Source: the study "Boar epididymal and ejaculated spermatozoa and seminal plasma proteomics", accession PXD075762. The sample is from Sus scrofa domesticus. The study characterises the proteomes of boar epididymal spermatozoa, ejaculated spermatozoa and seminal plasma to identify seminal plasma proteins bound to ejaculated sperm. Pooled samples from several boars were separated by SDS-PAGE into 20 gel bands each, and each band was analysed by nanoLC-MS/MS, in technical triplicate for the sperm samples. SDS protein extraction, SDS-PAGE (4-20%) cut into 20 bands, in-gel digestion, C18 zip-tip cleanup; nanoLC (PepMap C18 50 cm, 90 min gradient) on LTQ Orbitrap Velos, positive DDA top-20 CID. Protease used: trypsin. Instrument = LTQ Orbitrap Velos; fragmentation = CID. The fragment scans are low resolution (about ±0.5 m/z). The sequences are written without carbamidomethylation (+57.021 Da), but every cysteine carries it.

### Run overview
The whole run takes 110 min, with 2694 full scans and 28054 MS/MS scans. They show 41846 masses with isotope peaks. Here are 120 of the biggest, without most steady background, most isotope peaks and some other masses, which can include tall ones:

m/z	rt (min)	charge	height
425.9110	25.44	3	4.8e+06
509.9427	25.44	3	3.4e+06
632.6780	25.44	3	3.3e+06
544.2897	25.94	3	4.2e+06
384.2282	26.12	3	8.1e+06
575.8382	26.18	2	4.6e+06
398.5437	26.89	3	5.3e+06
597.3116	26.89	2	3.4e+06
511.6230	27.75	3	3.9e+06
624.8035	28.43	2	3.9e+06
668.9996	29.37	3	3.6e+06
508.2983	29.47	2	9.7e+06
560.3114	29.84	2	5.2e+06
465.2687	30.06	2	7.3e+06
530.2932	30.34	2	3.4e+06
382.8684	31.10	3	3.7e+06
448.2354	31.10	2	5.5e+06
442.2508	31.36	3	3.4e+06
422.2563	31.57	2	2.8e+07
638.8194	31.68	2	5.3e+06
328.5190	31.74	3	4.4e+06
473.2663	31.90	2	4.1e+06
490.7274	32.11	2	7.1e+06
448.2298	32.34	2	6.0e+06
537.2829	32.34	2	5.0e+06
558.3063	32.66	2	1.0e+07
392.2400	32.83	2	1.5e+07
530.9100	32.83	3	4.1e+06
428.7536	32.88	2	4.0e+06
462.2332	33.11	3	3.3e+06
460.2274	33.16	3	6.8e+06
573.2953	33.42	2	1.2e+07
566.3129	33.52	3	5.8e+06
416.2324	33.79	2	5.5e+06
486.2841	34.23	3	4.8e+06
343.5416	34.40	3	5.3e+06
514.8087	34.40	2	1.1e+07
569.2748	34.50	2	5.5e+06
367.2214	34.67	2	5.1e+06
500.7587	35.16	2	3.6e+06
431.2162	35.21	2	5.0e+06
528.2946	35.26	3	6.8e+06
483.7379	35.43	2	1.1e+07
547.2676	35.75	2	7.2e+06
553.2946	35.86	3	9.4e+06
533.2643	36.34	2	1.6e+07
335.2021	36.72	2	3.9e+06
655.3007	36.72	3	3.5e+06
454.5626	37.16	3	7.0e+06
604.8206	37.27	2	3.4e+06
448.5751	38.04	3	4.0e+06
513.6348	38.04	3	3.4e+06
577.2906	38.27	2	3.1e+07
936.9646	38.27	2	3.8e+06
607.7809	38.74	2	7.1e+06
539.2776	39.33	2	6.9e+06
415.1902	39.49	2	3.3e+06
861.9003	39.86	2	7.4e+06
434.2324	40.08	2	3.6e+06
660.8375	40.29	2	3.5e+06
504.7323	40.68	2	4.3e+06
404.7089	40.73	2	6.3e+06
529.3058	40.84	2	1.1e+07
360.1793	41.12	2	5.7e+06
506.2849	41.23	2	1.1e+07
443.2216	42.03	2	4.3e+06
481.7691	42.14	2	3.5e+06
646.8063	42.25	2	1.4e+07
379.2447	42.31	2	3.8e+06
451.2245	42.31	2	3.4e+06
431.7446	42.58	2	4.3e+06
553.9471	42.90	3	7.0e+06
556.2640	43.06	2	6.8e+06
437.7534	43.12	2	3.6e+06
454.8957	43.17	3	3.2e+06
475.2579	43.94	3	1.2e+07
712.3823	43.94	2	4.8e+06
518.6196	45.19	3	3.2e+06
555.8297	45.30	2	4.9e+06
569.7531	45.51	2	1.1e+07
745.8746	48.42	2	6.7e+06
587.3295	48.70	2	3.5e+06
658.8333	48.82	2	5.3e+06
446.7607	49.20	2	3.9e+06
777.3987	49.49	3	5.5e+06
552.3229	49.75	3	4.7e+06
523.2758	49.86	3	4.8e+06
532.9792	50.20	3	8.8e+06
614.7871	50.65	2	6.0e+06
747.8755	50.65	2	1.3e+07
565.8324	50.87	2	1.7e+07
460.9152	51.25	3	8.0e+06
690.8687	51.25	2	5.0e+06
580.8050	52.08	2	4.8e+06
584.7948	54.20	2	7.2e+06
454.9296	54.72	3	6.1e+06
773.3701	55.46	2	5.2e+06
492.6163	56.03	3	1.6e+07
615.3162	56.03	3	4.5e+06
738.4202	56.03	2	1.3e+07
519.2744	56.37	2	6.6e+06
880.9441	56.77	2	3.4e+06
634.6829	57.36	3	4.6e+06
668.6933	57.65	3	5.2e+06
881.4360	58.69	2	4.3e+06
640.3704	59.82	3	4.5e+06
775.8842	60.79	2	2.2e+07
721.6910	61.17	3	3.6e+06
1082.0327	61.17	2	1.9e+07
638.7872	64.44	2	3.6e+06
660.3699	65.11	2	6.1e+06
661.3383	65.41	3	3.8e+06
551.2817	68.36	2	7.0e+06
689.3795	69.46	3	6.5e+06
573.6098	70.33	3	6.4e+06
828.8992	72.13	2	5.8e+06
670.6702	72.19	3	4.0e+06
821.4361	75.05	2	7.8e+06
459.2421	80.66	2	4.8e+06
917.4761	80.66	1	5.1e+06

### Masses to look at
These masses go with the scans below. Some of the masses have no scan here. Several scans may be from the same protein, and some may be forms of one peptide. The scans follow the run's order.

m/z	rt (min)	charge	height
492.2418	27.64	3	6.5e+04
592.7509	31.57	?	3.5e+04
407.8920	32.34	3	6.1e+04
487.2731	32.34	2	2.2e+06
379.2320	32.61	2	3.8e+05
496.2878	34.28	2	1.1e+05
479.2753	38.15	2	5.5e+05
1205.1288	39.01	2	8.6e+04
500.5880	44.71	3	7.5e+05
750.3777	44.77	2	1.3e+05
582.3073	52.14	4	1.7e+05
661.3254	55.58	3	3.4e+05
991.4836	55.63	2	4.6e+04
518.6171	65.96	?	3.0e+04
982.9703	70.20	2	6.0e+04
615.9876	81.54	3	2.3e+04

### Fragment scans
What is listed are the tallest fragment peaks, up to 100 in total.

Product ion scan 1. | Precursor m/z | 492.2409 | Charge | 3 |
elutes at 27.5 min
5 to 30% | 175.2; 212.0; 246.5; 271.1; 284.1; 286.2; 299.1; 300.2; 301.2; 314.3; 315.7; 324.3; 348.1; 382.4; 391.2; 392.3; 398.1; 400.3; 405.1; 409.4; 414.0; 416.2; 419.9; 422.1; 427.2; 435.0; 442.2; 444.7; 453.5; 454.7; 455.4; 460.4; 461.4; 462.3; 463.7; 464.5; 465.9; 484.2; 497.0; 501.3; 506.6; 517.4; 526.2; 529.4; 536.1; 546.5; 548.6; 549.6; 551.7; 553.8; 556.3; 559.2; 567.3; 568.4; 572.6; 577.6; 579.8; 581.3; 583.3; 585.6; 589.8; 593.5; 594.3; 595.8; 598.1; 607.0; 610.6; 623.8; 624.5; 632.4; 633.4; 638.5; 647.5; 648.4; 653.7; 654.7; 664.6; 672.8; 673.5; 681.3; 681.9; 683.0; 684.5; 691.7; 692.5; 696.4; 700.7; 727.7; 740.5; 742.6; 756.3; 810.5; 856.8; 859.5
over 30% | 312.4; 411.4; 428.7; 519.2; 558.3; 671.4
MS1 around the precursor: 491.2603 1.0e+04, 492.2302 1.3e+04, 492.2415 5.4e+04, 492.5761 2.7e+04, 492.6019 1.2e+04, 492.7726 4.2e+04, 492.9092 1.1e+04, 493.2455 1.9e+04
Fragment ions: none made
Candidate: no peptide assigned

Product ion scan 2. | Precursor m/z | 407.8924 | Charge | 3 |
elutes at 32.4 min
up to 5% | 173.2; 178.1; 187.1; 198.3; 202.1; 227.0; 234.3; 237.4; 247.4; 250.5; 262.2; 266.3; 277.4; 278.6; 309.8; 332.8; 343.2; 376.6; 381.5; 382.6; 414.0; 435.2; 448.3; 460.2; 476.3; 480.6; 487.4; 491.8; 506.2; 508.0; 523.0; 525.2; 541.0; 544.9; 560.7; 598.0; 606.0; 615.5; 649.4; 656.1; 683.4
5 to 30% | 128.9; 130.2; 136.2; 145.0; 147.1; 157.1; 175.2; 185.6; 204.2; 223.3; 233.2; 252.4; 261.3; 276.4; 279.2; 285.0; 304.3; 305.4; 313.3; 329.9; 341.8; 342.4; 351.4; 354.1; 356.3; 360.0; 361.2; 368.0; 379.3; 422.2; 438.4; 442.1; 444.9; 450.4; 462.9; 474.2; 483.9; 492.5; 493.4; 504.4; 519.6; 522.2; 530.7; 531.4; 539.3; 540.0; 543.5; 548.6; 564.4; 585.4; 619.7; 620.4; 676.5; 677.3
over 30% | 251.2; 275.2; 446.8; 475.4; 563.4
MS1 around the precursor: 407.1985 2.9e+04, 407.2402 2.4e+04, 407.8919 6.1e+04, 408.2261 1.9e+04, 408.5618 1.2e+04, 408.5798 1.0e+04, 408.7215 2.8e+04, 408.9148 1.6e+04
Fragment ions:
y1 +K: 147.1
y2 +K: 275.2
y4 +FY: 585.4
y5++ +P: 341.8
y7++ +PL: 446.8
y8++ +G: 475.4
y9++ +Q: 539.3
y9+++: 360.0
b2 +GS: 145.0
y3 or y7-NH3++: 438.4
Candidate: GSQGPLPFYKK (very high, 99%)

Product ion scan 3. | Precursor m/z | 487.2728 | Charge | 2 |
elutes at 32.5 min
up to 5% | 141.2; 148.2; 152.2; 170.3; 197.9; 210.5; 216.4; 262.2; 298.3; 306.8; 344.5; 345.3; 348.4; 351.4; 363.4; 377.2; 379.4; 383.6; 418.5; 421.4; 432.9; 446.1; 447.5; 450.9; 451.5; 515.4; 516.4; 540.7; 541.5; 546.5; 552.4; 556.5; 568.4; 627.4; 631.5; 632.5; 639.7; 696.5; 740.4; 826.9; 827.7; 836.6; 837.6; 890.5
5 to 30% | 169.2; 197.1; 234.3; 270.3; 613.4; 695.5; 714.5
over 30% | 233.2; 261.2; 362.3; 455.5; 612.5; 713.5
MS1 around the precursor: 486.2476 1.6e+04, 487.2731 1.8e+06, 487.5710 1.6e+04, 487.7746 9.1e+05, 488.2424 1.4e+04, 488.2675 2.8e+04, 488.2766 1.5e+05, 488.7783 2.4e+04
Fragment ions:
y5: 515.4
y6 +P: 612.5
y7 +T: 713.5
b2 +M(+15.99)I: 261.2
b3 +T: 362.3
b7: 740.4
y7-H2O: 695.5
y7-H2O++: 348.4
a2: 233.2
b3 M+1: 363.4
y6 M+1: 613.4
y7 M+1: 714.5
Candidate: M(+15.99)ITPPAISK (very high, 99%)

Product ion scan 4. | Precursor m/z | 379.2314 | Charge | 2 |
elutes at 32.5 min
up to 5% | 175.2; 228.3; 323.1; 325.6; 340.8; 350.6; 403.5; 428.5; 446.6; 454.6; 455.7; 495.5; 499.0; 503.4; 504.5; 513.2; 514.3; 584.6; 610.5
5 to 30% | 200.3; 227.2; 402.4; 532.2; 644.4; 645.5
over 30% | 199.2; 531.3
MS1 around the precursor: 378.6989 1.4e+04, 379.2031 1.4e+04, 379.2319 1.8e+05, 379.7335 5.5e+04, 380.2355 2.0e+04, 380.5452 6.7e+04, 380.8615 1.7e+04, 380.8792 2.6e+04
Fragment ions:
y5: 531.3
y6 +L: 644.4
y6++: 323.1
b2 +LL: 227.2
y5-H2O: 513.2
a2: 199.2
y5 M+1: 532.2
y6 M+1: 645.5
Candidate: LLPSTAR (very low, 25%); alternatively LLEGVAR (very low, 25%); alternatively ILEAVGR (very low, 5%)

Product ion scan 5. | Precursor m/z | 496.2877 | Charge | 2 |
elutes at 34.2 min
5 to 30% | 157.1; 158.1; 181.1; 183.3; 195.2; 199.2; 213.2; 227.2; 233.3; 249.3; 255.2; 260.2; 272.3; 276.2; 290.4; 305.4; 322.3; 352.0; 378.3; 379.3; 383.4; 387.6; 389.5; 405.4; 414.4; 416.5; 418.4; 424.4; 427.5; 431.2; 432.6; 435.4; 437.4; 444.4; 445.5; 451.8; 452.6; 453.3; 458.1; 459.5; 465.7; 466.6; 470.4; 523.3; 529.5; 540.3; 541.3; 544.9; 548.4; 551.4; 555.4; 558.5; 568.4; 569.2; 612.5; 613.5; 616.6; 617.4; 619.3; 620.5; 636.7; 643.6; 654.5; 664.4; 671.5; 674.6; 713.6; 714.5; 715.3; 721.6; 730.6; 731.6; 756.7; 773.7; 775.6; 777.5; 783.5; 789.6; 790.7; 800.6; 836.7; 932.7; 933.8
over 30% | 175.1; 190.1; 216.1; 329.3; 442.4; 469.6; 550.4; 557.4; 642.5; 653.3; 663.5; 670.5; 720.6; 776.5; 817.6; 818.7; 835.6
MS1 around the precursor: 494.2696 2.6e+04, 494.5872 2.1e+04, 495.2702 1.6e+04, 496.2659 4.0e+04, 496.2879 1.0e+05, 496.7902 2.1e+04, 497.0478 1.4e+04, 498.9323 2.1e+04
Fragment ions:
y1 +R: 175.1
y2 +F: 322.3
y3 +L: 435.4
y4 +L: 548.4
y5 +A: 619.3
y6 +T: 720.6
y7 +D: 835.6
b2 +RD: 272.3
b4 +TA: 444.4
b5 +L: 557.4
b6 +L: 670.5
b7 +F: 817.6
y6-H2O++: 352.0
b2-NH3: 255.2
b5-NH3: 540.3
b7-NH3: 800.6
b5 M+1: 558.5
y5 M+1: 620.5
b6 M+1: 671.5
y6 M+1: 721.6
y7 M+1: 836.7
Candidate: RDTALLFR (very high, 99%)

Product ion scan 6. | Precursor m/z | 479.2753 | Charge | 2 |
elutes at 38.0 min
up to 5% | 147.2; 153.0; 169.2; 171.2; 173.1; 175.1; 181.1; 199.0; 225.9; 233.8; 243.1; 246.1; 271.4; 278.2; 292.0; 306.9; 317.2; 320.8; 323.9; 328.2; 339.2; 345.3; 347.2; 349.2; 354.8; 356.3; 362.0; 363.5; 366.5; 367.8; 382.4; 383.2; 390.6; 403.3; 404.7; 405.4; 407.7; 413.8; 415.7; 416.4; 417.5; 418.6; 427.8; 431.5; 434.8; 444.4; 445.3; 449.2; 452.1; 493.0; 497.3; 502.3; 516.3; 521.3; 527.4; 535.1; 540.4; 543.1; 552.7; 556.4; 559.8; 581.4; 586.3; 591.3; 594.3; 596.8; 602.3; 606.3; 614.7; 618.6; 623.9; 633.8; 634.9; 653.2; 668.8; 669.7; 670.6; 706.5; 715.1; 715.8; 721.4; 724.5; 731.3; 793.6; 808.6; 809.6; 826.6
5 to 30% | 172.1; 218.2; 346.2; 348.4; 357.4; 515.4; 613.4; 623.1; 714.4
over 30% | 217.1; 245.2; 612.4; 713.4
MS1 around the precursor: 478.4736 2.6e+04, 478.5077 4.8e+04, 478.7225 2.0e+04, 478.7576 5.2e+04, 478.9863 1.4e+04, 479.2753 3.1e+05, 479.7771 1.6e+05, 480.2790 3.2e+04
Compared with scan 3, the neutral mass is about 16.00 Da lighter. Recurring here: scan 3's y5, y6 and y7. Shifted by that mass: scan 3's b2 to 245.2, b3 to 346.2, b7 to 724.5.
Fragment ions:
y3 +ISK: 347.2
y5 +PA: 515.4
y6 +P: 612.4
y7 +T: 713.4
y7++: 357.4
y8 +I: 826.6
b2 +MI: 245.2
b3 +T: 346.2
b5 +PP: 540.4
b7 +AI: 724.5
y7-H2O++: 348.4
y8-H2O: 808.6
b3-H2O: 328.2
a2: 217.1
y5 M+1: 516.3
y6 M+1: 613.4
y7 M+1: 714.4
y8-H2O M+1: 809.6
Candidate: MITPPAISK (very high, 99%)

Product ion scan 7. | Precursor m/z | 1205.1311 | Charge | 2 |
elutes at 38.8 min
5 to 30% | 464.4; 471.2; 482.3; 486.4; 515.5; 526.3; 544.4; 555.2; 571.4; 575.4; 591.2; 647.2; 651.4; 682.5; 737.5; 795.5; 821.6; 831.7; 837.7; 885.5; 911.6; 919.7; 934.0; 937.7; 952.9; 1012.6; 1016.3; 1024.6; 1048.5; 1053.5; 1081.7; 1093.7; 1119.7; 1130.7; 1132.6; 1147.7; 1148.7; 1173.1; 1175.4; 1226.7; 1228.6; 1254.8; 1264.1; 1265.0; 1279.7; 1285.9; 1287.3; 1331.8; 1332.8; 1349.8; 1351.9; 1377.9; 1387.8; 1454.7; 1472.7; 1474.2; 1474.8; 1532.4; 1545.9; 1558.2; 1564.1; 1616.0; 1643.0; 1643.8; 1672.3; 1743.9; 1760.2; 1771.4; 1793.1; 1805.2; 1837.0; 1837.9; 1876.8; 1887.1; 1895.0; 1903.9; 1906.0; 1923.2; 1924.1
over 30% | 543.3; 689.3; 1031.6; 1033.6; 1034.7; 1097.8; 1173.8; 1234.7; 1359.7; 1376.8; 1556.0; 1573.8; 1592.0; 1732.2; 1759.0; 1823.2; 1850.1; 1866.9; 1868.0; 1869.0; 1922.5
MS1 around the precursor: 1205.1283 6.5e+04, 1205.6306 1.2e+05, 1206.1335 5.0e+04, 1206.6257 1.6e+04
Fragment ions:
y5: 651.4
y9: 1033.6
y10 +N: 1147.7
y13 +STH: 1472.7
y14 +T: 1573.8
y16++ +PV: 885.5
y17 +P: 1866.9
y17++: 934.0
b5: 543.3
b7 +PP: 737.5
b9 +VT: 937.7
b10 +S: 1024.6
b13 +THN: 1376.8
b17: 1759.0
b5-NH3: 526.3
b13-NH3: 1359.7
b5 M+1: 544.4
y9 M+1: 1034.7
b13 M+1: 1377.9
b17 M+1: 1760.2
Candidate: ISVSRPPVTSTHNPVSVYPDTR (very high, 99%)

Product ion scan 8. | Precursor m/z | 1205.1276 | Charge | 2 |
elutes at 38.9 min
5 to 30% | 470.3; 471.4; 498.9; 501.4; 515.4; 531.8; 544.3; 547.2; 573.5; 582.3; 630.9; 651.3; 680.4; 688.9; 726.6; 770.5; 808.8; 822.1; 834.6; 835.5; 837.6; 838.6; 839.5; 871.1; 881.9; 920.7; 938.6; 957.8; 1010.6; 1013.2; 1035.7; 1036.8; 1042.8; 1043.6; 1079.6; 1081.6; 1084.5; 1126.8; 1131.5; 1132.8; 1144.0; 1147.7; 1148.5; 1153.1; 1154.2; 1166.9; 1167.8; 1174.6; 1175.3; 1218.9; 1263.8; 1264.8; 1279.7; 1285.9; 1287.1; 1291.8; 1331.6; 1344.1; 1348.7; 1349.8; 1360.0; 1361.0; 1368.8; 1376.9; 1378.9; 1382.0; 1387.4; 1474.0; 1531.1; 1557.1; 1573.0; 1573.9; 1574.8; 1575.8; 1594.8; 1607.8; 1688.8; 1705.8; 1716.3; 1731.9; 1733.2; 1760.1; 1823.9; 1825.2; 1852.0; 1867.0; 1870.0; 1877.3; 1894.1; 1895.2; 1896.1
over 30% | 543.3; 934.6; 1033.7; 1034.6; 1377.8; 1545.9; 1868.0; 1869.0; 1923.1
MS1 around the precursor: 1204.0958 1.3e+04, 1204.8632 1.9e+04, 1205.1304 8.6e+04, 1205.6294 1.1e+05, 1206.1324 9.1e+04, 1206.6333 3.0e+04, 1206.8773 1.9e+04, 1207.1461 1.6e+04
The same precursor as scan 7 and at about the same time. Recurring here: that scan's b5, b13, y5, y9, y10 and y17.
Fragment ions:
y5: 651.3
y7 +SV: 837.6
y9 +PV: 1033.7
y10 +N: 1147.7
y17: 1867.0
b5: 543.3
b13: 1376.9
b14 +P: 1474.0
b15 +V: 1573.0
y4-H2O: 470.3
y4-NH3: 471.4
b9-NH3: 920.7
a5: 515.4
y10 M+1: 1148.5
Candidate: ISVSRPPVTSTHNPVSVYPDTR (high, 90%)

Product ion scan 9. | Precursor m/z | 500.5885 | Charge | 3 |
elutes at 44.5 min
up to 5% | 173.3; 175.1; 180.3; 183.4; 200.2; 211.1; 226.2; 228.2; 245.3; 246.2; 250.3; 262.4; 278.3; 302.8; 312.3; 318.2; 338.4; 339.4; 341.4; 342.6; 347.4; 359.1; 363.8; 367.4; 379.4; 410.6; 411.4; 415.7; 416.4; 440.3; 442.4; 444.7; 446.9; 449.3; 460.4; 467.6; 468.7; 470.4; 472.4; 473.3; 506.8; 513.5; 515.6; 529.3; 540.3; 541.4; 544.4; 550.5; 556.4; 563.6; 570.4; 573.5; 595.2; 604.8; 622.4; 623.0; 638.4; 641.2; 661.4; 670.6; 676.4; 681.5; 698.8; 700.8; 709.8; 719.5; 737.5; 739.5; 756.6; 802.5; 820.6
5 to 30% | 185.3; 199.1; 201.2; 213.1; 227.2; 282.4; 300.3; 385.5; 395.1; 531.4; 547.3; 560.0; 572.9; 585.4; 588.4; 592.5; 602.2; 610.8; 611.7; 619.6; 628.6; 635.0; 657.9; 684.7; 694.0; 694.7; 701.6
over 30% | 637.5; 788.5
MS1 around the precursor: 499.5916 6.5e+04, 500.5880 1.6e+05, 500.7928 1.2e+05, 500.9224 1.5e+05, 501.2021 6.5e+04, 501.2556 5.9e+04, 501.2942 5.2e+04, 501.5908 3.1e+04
Fragment ions:
y1 +R: 175.1
y2 +H: 312.3
y10++: 637.5
y11++ +L: 694.0
b2 +IL: 227.2
y10-H2O++: 628.6
a2: 199.1
Candidate: ILENPLTYEDHR (very high, 99%)

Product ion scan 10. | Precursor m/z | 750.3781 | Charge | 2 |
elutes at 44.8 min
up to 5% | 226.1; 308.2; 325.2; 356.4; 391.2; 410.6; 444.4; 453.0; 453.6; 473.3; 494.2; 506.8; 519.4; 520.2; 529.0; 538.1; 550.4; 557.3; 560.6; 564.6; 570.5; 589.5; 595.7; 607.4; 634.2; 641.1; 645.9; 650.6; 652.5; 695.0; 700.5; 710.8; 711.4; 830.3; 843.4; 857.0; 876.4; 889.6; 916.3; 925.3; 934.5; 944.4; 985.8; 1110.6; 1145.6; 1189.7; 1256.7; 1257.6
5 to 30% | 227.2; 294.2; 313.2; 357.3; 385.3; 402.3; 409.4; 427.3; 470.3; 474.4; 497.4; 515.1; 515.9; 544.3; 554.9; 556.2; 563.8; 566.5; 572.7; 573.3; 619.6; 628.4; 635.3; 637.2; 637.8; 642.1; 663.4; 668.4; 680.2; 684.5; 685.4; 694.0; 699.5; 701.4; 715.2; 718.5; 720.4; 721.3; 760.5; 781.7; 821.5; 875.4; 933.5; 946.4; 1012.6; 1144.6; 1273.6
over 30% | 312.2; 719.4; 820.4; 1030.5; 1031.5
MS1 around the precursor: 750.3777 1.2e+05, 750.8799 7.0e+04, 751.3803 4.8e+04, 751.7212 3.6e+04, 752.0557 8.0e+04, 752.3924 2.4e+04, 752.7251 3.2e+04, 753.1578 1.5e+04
The same neutral mass as scan 9, in a different charge state and at about the same time. Recurring here: scan 9's b2, y2 and y11++.
Fragment ions:
y2 +HR: 312.2
y3 +D: 427.3
y4 +E: 556.2
y5 +Y: 719.4
y6 +T: 820.4
y7 +L: 933.5
y8 +P: 1030.5
y8++: 515.9
y9 +N: 1144.6
y9++: 572.7
y10 +E: 1273.6
y11++ +L: 694.0
b2 +IL: 227.2
b4 +EN: 470.3
y2-H2O: 294.2
y5-H2O: 701.4
y8-H2O: 1012.6
y9-H2O++: 563.8
y10-H2O++: 628.4
b5-NH3: 550.4
a6: 652.5
y4 M+1: 557.3
y5 M+1: 720.4
y6 M+1: 821.5
y7 M+1: 934.5
y8 M+1: 1031.5
y9 M+1: 1145.6
Candidate: ILENPLTYEDHR (very high, 99%)

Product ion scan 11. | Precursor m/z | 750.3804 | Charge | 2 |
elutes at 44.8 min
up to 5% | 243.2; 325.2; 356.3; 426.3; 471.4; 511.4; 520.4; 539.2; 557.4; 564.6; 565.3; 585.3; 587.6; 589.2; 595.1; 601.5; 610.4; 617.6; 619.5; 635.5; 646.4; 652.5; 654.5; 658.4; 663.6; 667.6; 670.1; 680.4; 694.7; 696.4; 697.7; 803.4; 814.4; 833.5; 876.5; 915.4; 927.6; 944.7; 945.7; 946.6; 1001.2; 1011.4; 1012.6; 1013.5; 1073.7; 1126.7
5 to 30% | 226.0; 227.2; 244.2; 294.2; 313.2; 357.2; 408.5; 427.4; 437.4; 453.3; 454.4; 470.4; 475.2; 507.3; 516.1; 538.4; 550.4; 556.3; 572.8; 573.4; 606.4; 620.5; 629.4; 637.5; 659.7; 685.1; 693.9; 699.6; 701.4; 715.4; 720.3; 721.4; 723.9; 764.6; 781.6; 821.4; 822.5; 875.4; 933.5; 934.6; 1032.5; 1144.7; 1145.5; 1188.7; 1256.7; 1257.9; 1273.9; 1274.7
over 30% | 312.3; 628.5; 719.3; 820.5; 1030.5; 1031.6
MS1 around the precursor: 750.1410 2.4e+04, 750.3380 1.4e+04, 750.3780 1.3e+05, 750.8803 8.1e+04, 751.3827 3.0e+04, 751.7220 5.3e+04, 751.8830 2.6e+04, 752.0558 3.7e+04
The same neutral mass as scan 9, at another charge and at about the same time. Shared peaks include scan 9's b2, y2 and y10++.
Fragment ions:
y2 +HR: 312.3
y3 +D: 427.4
y4 +E: 556.3
y5 +Y: 719.3
y6 +T: 820.5
y7 +L: 933.5
y8 +P: 1030.5
y8++: 516.1
y9 +N: 1144.7
y9++: 572.8
y10 +E: 1273.9
y10++: 637.5
b2 +IL: 227.2
b3 +E: 356.3
b4 +N: 470.4
b6 +PL: 680.4
b7 +T: 781.6
b8 +Y: 944.7
b9 +E: 1073.7
b10 +D: 1188.7
y2-H2O: 294.2
y4-H2O: 538.4
y5-H2O: 701.4
y6-NH3: 803.4
y7-H2O: 915.4
y8-H2O: 1012.6
y9-H2O: 1126.7
y10-H2O++: 628.5
b4-NH3: 453.3
b5-NH3: 550.4
b7-NH3: 764.6
b8-NH3: 927.6
b4 M+1: 471.4
y4 M+1: 557.4
y5 M+1: 720.3
y6 M+1: 821.4
y8 M+1: 1031.6
y9 M+1: 1145.5
y10 M+1: 1274.7
Candidate: ILENPLTYEDHR (very high, 99%)

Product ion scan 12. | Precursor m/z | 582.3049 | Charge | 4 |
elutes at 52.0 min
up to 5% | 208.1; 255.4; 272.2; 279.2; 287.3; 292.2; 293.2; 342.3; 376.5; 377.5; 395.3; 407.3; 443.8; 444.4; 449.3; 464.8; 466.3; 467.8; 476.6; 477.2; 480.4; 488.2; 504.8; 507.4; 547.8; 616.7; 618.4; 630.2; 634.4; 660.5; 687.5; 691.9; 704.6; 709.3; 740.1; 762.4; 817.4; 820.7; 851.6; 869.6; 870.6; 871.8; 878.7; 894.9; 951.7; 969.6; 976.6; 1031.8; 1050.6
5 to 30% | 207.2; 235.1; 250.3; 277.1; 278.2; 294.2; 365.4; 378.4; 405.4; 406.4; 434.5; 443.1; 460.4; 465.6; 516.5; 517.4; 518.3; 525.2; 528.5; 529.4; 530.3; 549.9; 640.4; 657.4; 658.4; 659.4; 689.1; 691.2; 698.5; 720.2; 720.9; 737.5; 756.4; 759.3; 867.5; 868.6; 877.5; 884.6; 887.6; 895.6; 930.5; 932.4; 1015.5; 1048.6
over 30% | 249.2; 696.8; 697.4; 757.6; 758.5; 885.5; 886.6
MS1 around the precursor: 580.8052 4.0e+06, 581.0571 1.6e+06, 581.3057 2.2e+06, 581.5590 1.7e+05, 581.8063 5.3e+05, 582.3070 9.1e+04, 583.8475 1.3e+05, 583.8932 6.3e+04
Fragment ions:
y3 +ACK: 378.4
y7: 867.5
y7++: 434.5
y13++: 720.2
b3 +LID: 342.3
b6 +DMV: 687.5
b12++: 657.4
Candidate: LIDDMVAQVLKSSGGFVWACK selected as M+2 (moderate, 80%)

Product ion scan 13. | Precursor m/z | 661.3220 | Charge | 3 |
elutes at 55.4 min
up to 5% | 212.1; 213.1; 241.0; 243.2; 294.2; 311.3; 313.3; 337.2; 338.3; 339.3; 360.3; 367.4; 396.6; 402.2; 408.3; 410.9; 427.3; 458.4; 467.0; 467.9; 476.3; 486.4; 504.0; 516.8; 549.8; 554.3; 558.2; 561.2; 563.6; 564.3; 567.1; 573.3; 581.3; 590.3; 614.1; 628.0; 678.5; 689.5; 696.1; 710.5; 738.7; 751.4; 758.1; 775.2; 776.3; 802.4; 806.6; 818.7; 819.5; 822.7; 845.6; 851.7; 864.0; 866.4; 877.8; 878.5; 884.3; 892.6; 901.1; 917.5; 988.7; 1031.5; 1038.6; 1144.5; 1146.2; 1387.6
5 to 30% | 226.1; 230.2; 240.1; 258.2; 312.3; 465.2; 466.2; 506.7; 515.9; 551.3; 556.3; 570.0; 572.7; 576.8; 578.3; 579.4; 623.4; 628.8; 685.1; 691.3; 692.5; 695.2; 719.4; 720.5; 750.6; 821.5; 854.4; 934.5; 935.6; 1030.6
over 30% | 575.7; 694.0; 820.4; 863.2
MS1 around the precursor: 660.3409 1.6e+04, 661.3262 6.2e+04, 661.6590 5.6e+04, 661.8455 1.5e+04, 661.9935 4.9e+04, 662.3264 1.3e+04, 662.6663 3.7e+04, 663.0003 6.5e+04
Against scan 11, this peptide measures about 482.20 Da heavier. Recurring here: scan 11's y2, y3, y4, y5, y6, y8 and y8++.
Fragment ions:
y2 +HR: 312.3
y3 +D: 427.3
y4 +E: 556.3
y5 +Y: 719.4
y6 +T: 820.4
y8 +PL: 1030.6
y8++: 515.9
y11++ +LEN: 694.0
y12++ +I: 750.6
y14++ +PQ: 863.2
y14+++: 575.7
b2 +QE: 258.2
y2-H2O: 294.2
y6-H2O: 802.4
b2-H2O: 240.1
b3-H2O: 337.2
b4-NH3: 466.2
b5-NH3: 579.4
b8-H2O: 934.5
a2: 230.2
y9++ or b10-H2O++: 572.7
b4-NH3 M+1: 467.0
y5 M+1: 720.5
y8 M+1: 1031.5
Candidate: QEPQILENPLTYEDHR (high, 90%)

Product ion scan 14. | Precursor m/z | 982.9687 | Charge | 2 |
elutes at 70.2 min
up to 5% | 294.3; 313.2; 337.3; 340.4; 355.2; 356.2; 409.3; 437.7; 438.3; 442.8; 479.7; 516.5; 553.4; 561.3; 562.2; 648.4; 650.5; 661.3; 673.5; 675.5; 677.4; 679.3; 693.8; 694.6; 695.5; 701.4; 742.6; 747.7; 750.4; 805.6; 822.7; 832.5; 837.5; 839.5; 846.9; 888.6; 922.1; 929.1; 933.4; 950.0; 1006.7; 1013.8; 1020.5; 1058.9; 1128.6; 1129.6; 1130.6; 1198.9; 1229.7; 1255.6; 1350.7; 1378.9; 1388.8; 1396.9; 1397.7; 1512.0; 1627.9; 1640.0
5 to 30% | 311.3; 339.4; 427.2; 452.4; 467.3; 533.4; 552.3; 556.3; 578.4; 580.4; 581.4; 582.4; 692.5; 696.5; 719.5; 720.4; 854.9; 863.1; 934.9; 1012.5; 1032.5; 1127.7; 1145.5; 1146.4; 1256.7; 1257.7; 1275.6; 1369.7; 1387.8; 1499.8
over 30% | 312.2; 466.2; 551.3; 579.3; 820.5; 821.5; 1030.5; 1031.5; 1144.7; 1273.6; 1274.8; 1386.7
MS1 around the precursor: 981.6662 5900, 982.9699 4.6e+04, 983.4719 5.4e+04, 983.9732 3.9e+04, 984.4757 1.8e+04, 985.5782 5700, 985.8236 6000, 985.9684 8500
Compared with scan 13, this peptide measures about 17.02 Da lighter. Recurring here: that scan's y2, y3, y4, y5, y6, y8, y12++ and y14++.
Fragment ions:
y2 +HR: 312.2
y3 +D: 427.2
y4 +E: 556.3
y5 +Y: 719.5
y6 +T: 820.5
y7 +L: 933.4
y8 +P: 1030.5
y9 +N: 1144.7
y10 +E: 1273.6
y11 +L: 1386.7
y12 +I: 1499.8
y12++: 750.4
y13 +Q: 1627.9
y14++ +P: 863.1
b4: 466.2
b5 +I: 579.3
b6 +L: 692.5
y3-H2O: 409.3
y5-H2O: 701.4
y8-H2O: 1012.5
y10-H2O: 1255.6
y11-NH3: 1369.7
b5-H2O: 561.3
b6-NH3: 675.5
b10-H2O: 1127.7
b11-NH3: 1229.7
a4: 438.3
a5: 551.3
b4 M+1: 467.3
b5 M+1: 580.4
y5 M+1: 720.4
y8 M+1: 1031.5
y9 M+1: 1145.5
y10 M+1: 1274.8
y11 M+1: 1387.8
Candidate: (-17.03)-QEPQILENPLTYEDHR (very high, 99%)

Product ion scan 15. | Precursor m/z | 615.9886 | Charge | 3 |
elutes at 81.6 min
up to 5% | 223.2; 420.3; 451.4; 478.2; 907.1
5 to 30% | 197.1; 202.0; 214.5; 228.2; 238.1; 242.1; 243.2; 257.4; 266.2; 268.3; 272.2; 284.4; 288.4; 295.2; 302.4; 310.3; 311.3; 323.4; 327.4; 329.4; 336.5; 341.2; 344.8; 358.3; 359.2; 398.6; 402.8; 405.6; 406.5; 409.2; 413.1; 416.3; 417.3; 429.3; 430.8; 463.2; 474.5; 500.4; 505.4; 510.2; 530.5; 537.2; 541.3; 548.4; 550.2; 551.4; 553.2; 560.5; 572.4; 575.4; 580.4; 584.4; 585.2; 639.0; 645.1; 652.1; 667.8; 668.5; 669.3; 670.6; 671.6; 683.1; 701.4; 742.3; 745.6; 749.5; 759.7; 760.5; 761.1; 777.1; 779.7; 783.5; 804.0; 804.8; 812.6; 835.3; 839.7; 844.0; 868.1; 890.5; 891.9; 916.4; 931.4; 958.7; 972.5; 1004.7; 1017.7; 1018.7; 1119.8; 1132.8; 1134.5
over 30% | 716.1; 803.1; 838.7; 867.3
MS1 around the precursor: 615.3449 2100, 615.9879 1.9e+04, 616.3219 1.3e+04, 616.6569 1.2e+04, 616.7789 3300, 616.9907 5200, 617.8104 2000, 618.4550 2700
Fragment ions:
y2 +HK: 284.4
y3 +G: 341.2
y5 +LS: 541.3
y7 +LE: 783.5
y9 +SF: 1017.7
y12++ +WLN: 716.1
y13++ +S: 759.7
y14++ +S: 803.1
y15++ +A: 838.7
y16++ +G: 867.3
b3 +LGA: 242.1
b5 +SS: 416.3
b9: 916.4
y2-H2O: 266.2
y9 M+1: 1018.7
Candidate: LGASSWLNSFLELSGHK (very high, 99%)

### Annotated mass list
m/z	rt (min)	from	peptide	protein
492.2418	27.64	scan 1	no label	-
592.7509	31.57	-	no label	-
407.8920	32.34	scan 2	GSQGPLPFYKK	Mitochondrial dicarboxylate carrier (A0A8D1ZFS0)
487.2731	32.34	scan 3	M(+15.99)ITPPAISK	AQP7
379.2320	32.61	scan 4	LLPSTAR (only a guess)	-
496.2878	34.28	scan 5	RDTALLFR	LIPE
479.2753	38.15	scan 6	MITPPAISK	AQP7
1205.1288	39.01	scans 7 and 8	ISVSRPPVTSTHNPVSVYPDTR	AQP7
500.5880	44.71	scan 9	ILENPLTYEDHR	AQP7
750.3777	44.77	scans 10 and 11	ILENPLTYEDHR	AQP7
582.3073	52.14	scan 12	LIDDMVAQVLKSSGGFVWACK selected as M+2 (uncertain)	IDH2, if the peptide is right
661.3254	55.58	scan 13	QEPQILENPLTYEDHR	AQP7
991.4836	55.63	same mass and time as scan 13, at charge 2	QEPQILENPLTYEDHR	AQP7
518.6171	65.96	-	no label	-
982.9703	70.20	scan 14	(-17.03)-QEPQILENPLTYEDHR	AQP7
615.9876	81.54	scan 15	LGASSWLNSFLELSGHK	LIPE

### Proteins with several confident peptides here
- Scans 3, 6, 7, 8, 9, 10, 11, 13 and 14: 4 peptides of Aquaporin-3 (AQP7, A0A8D0NZ66). These scans cover residues 30-38 and 295-332 of its 339 residues.
- Scans 5 and 15: 2 peptides of Hormone-sensitive lipase (LIPE, Q68J42). These scans cover residues 510-517 and 521-537 of its 764 residues.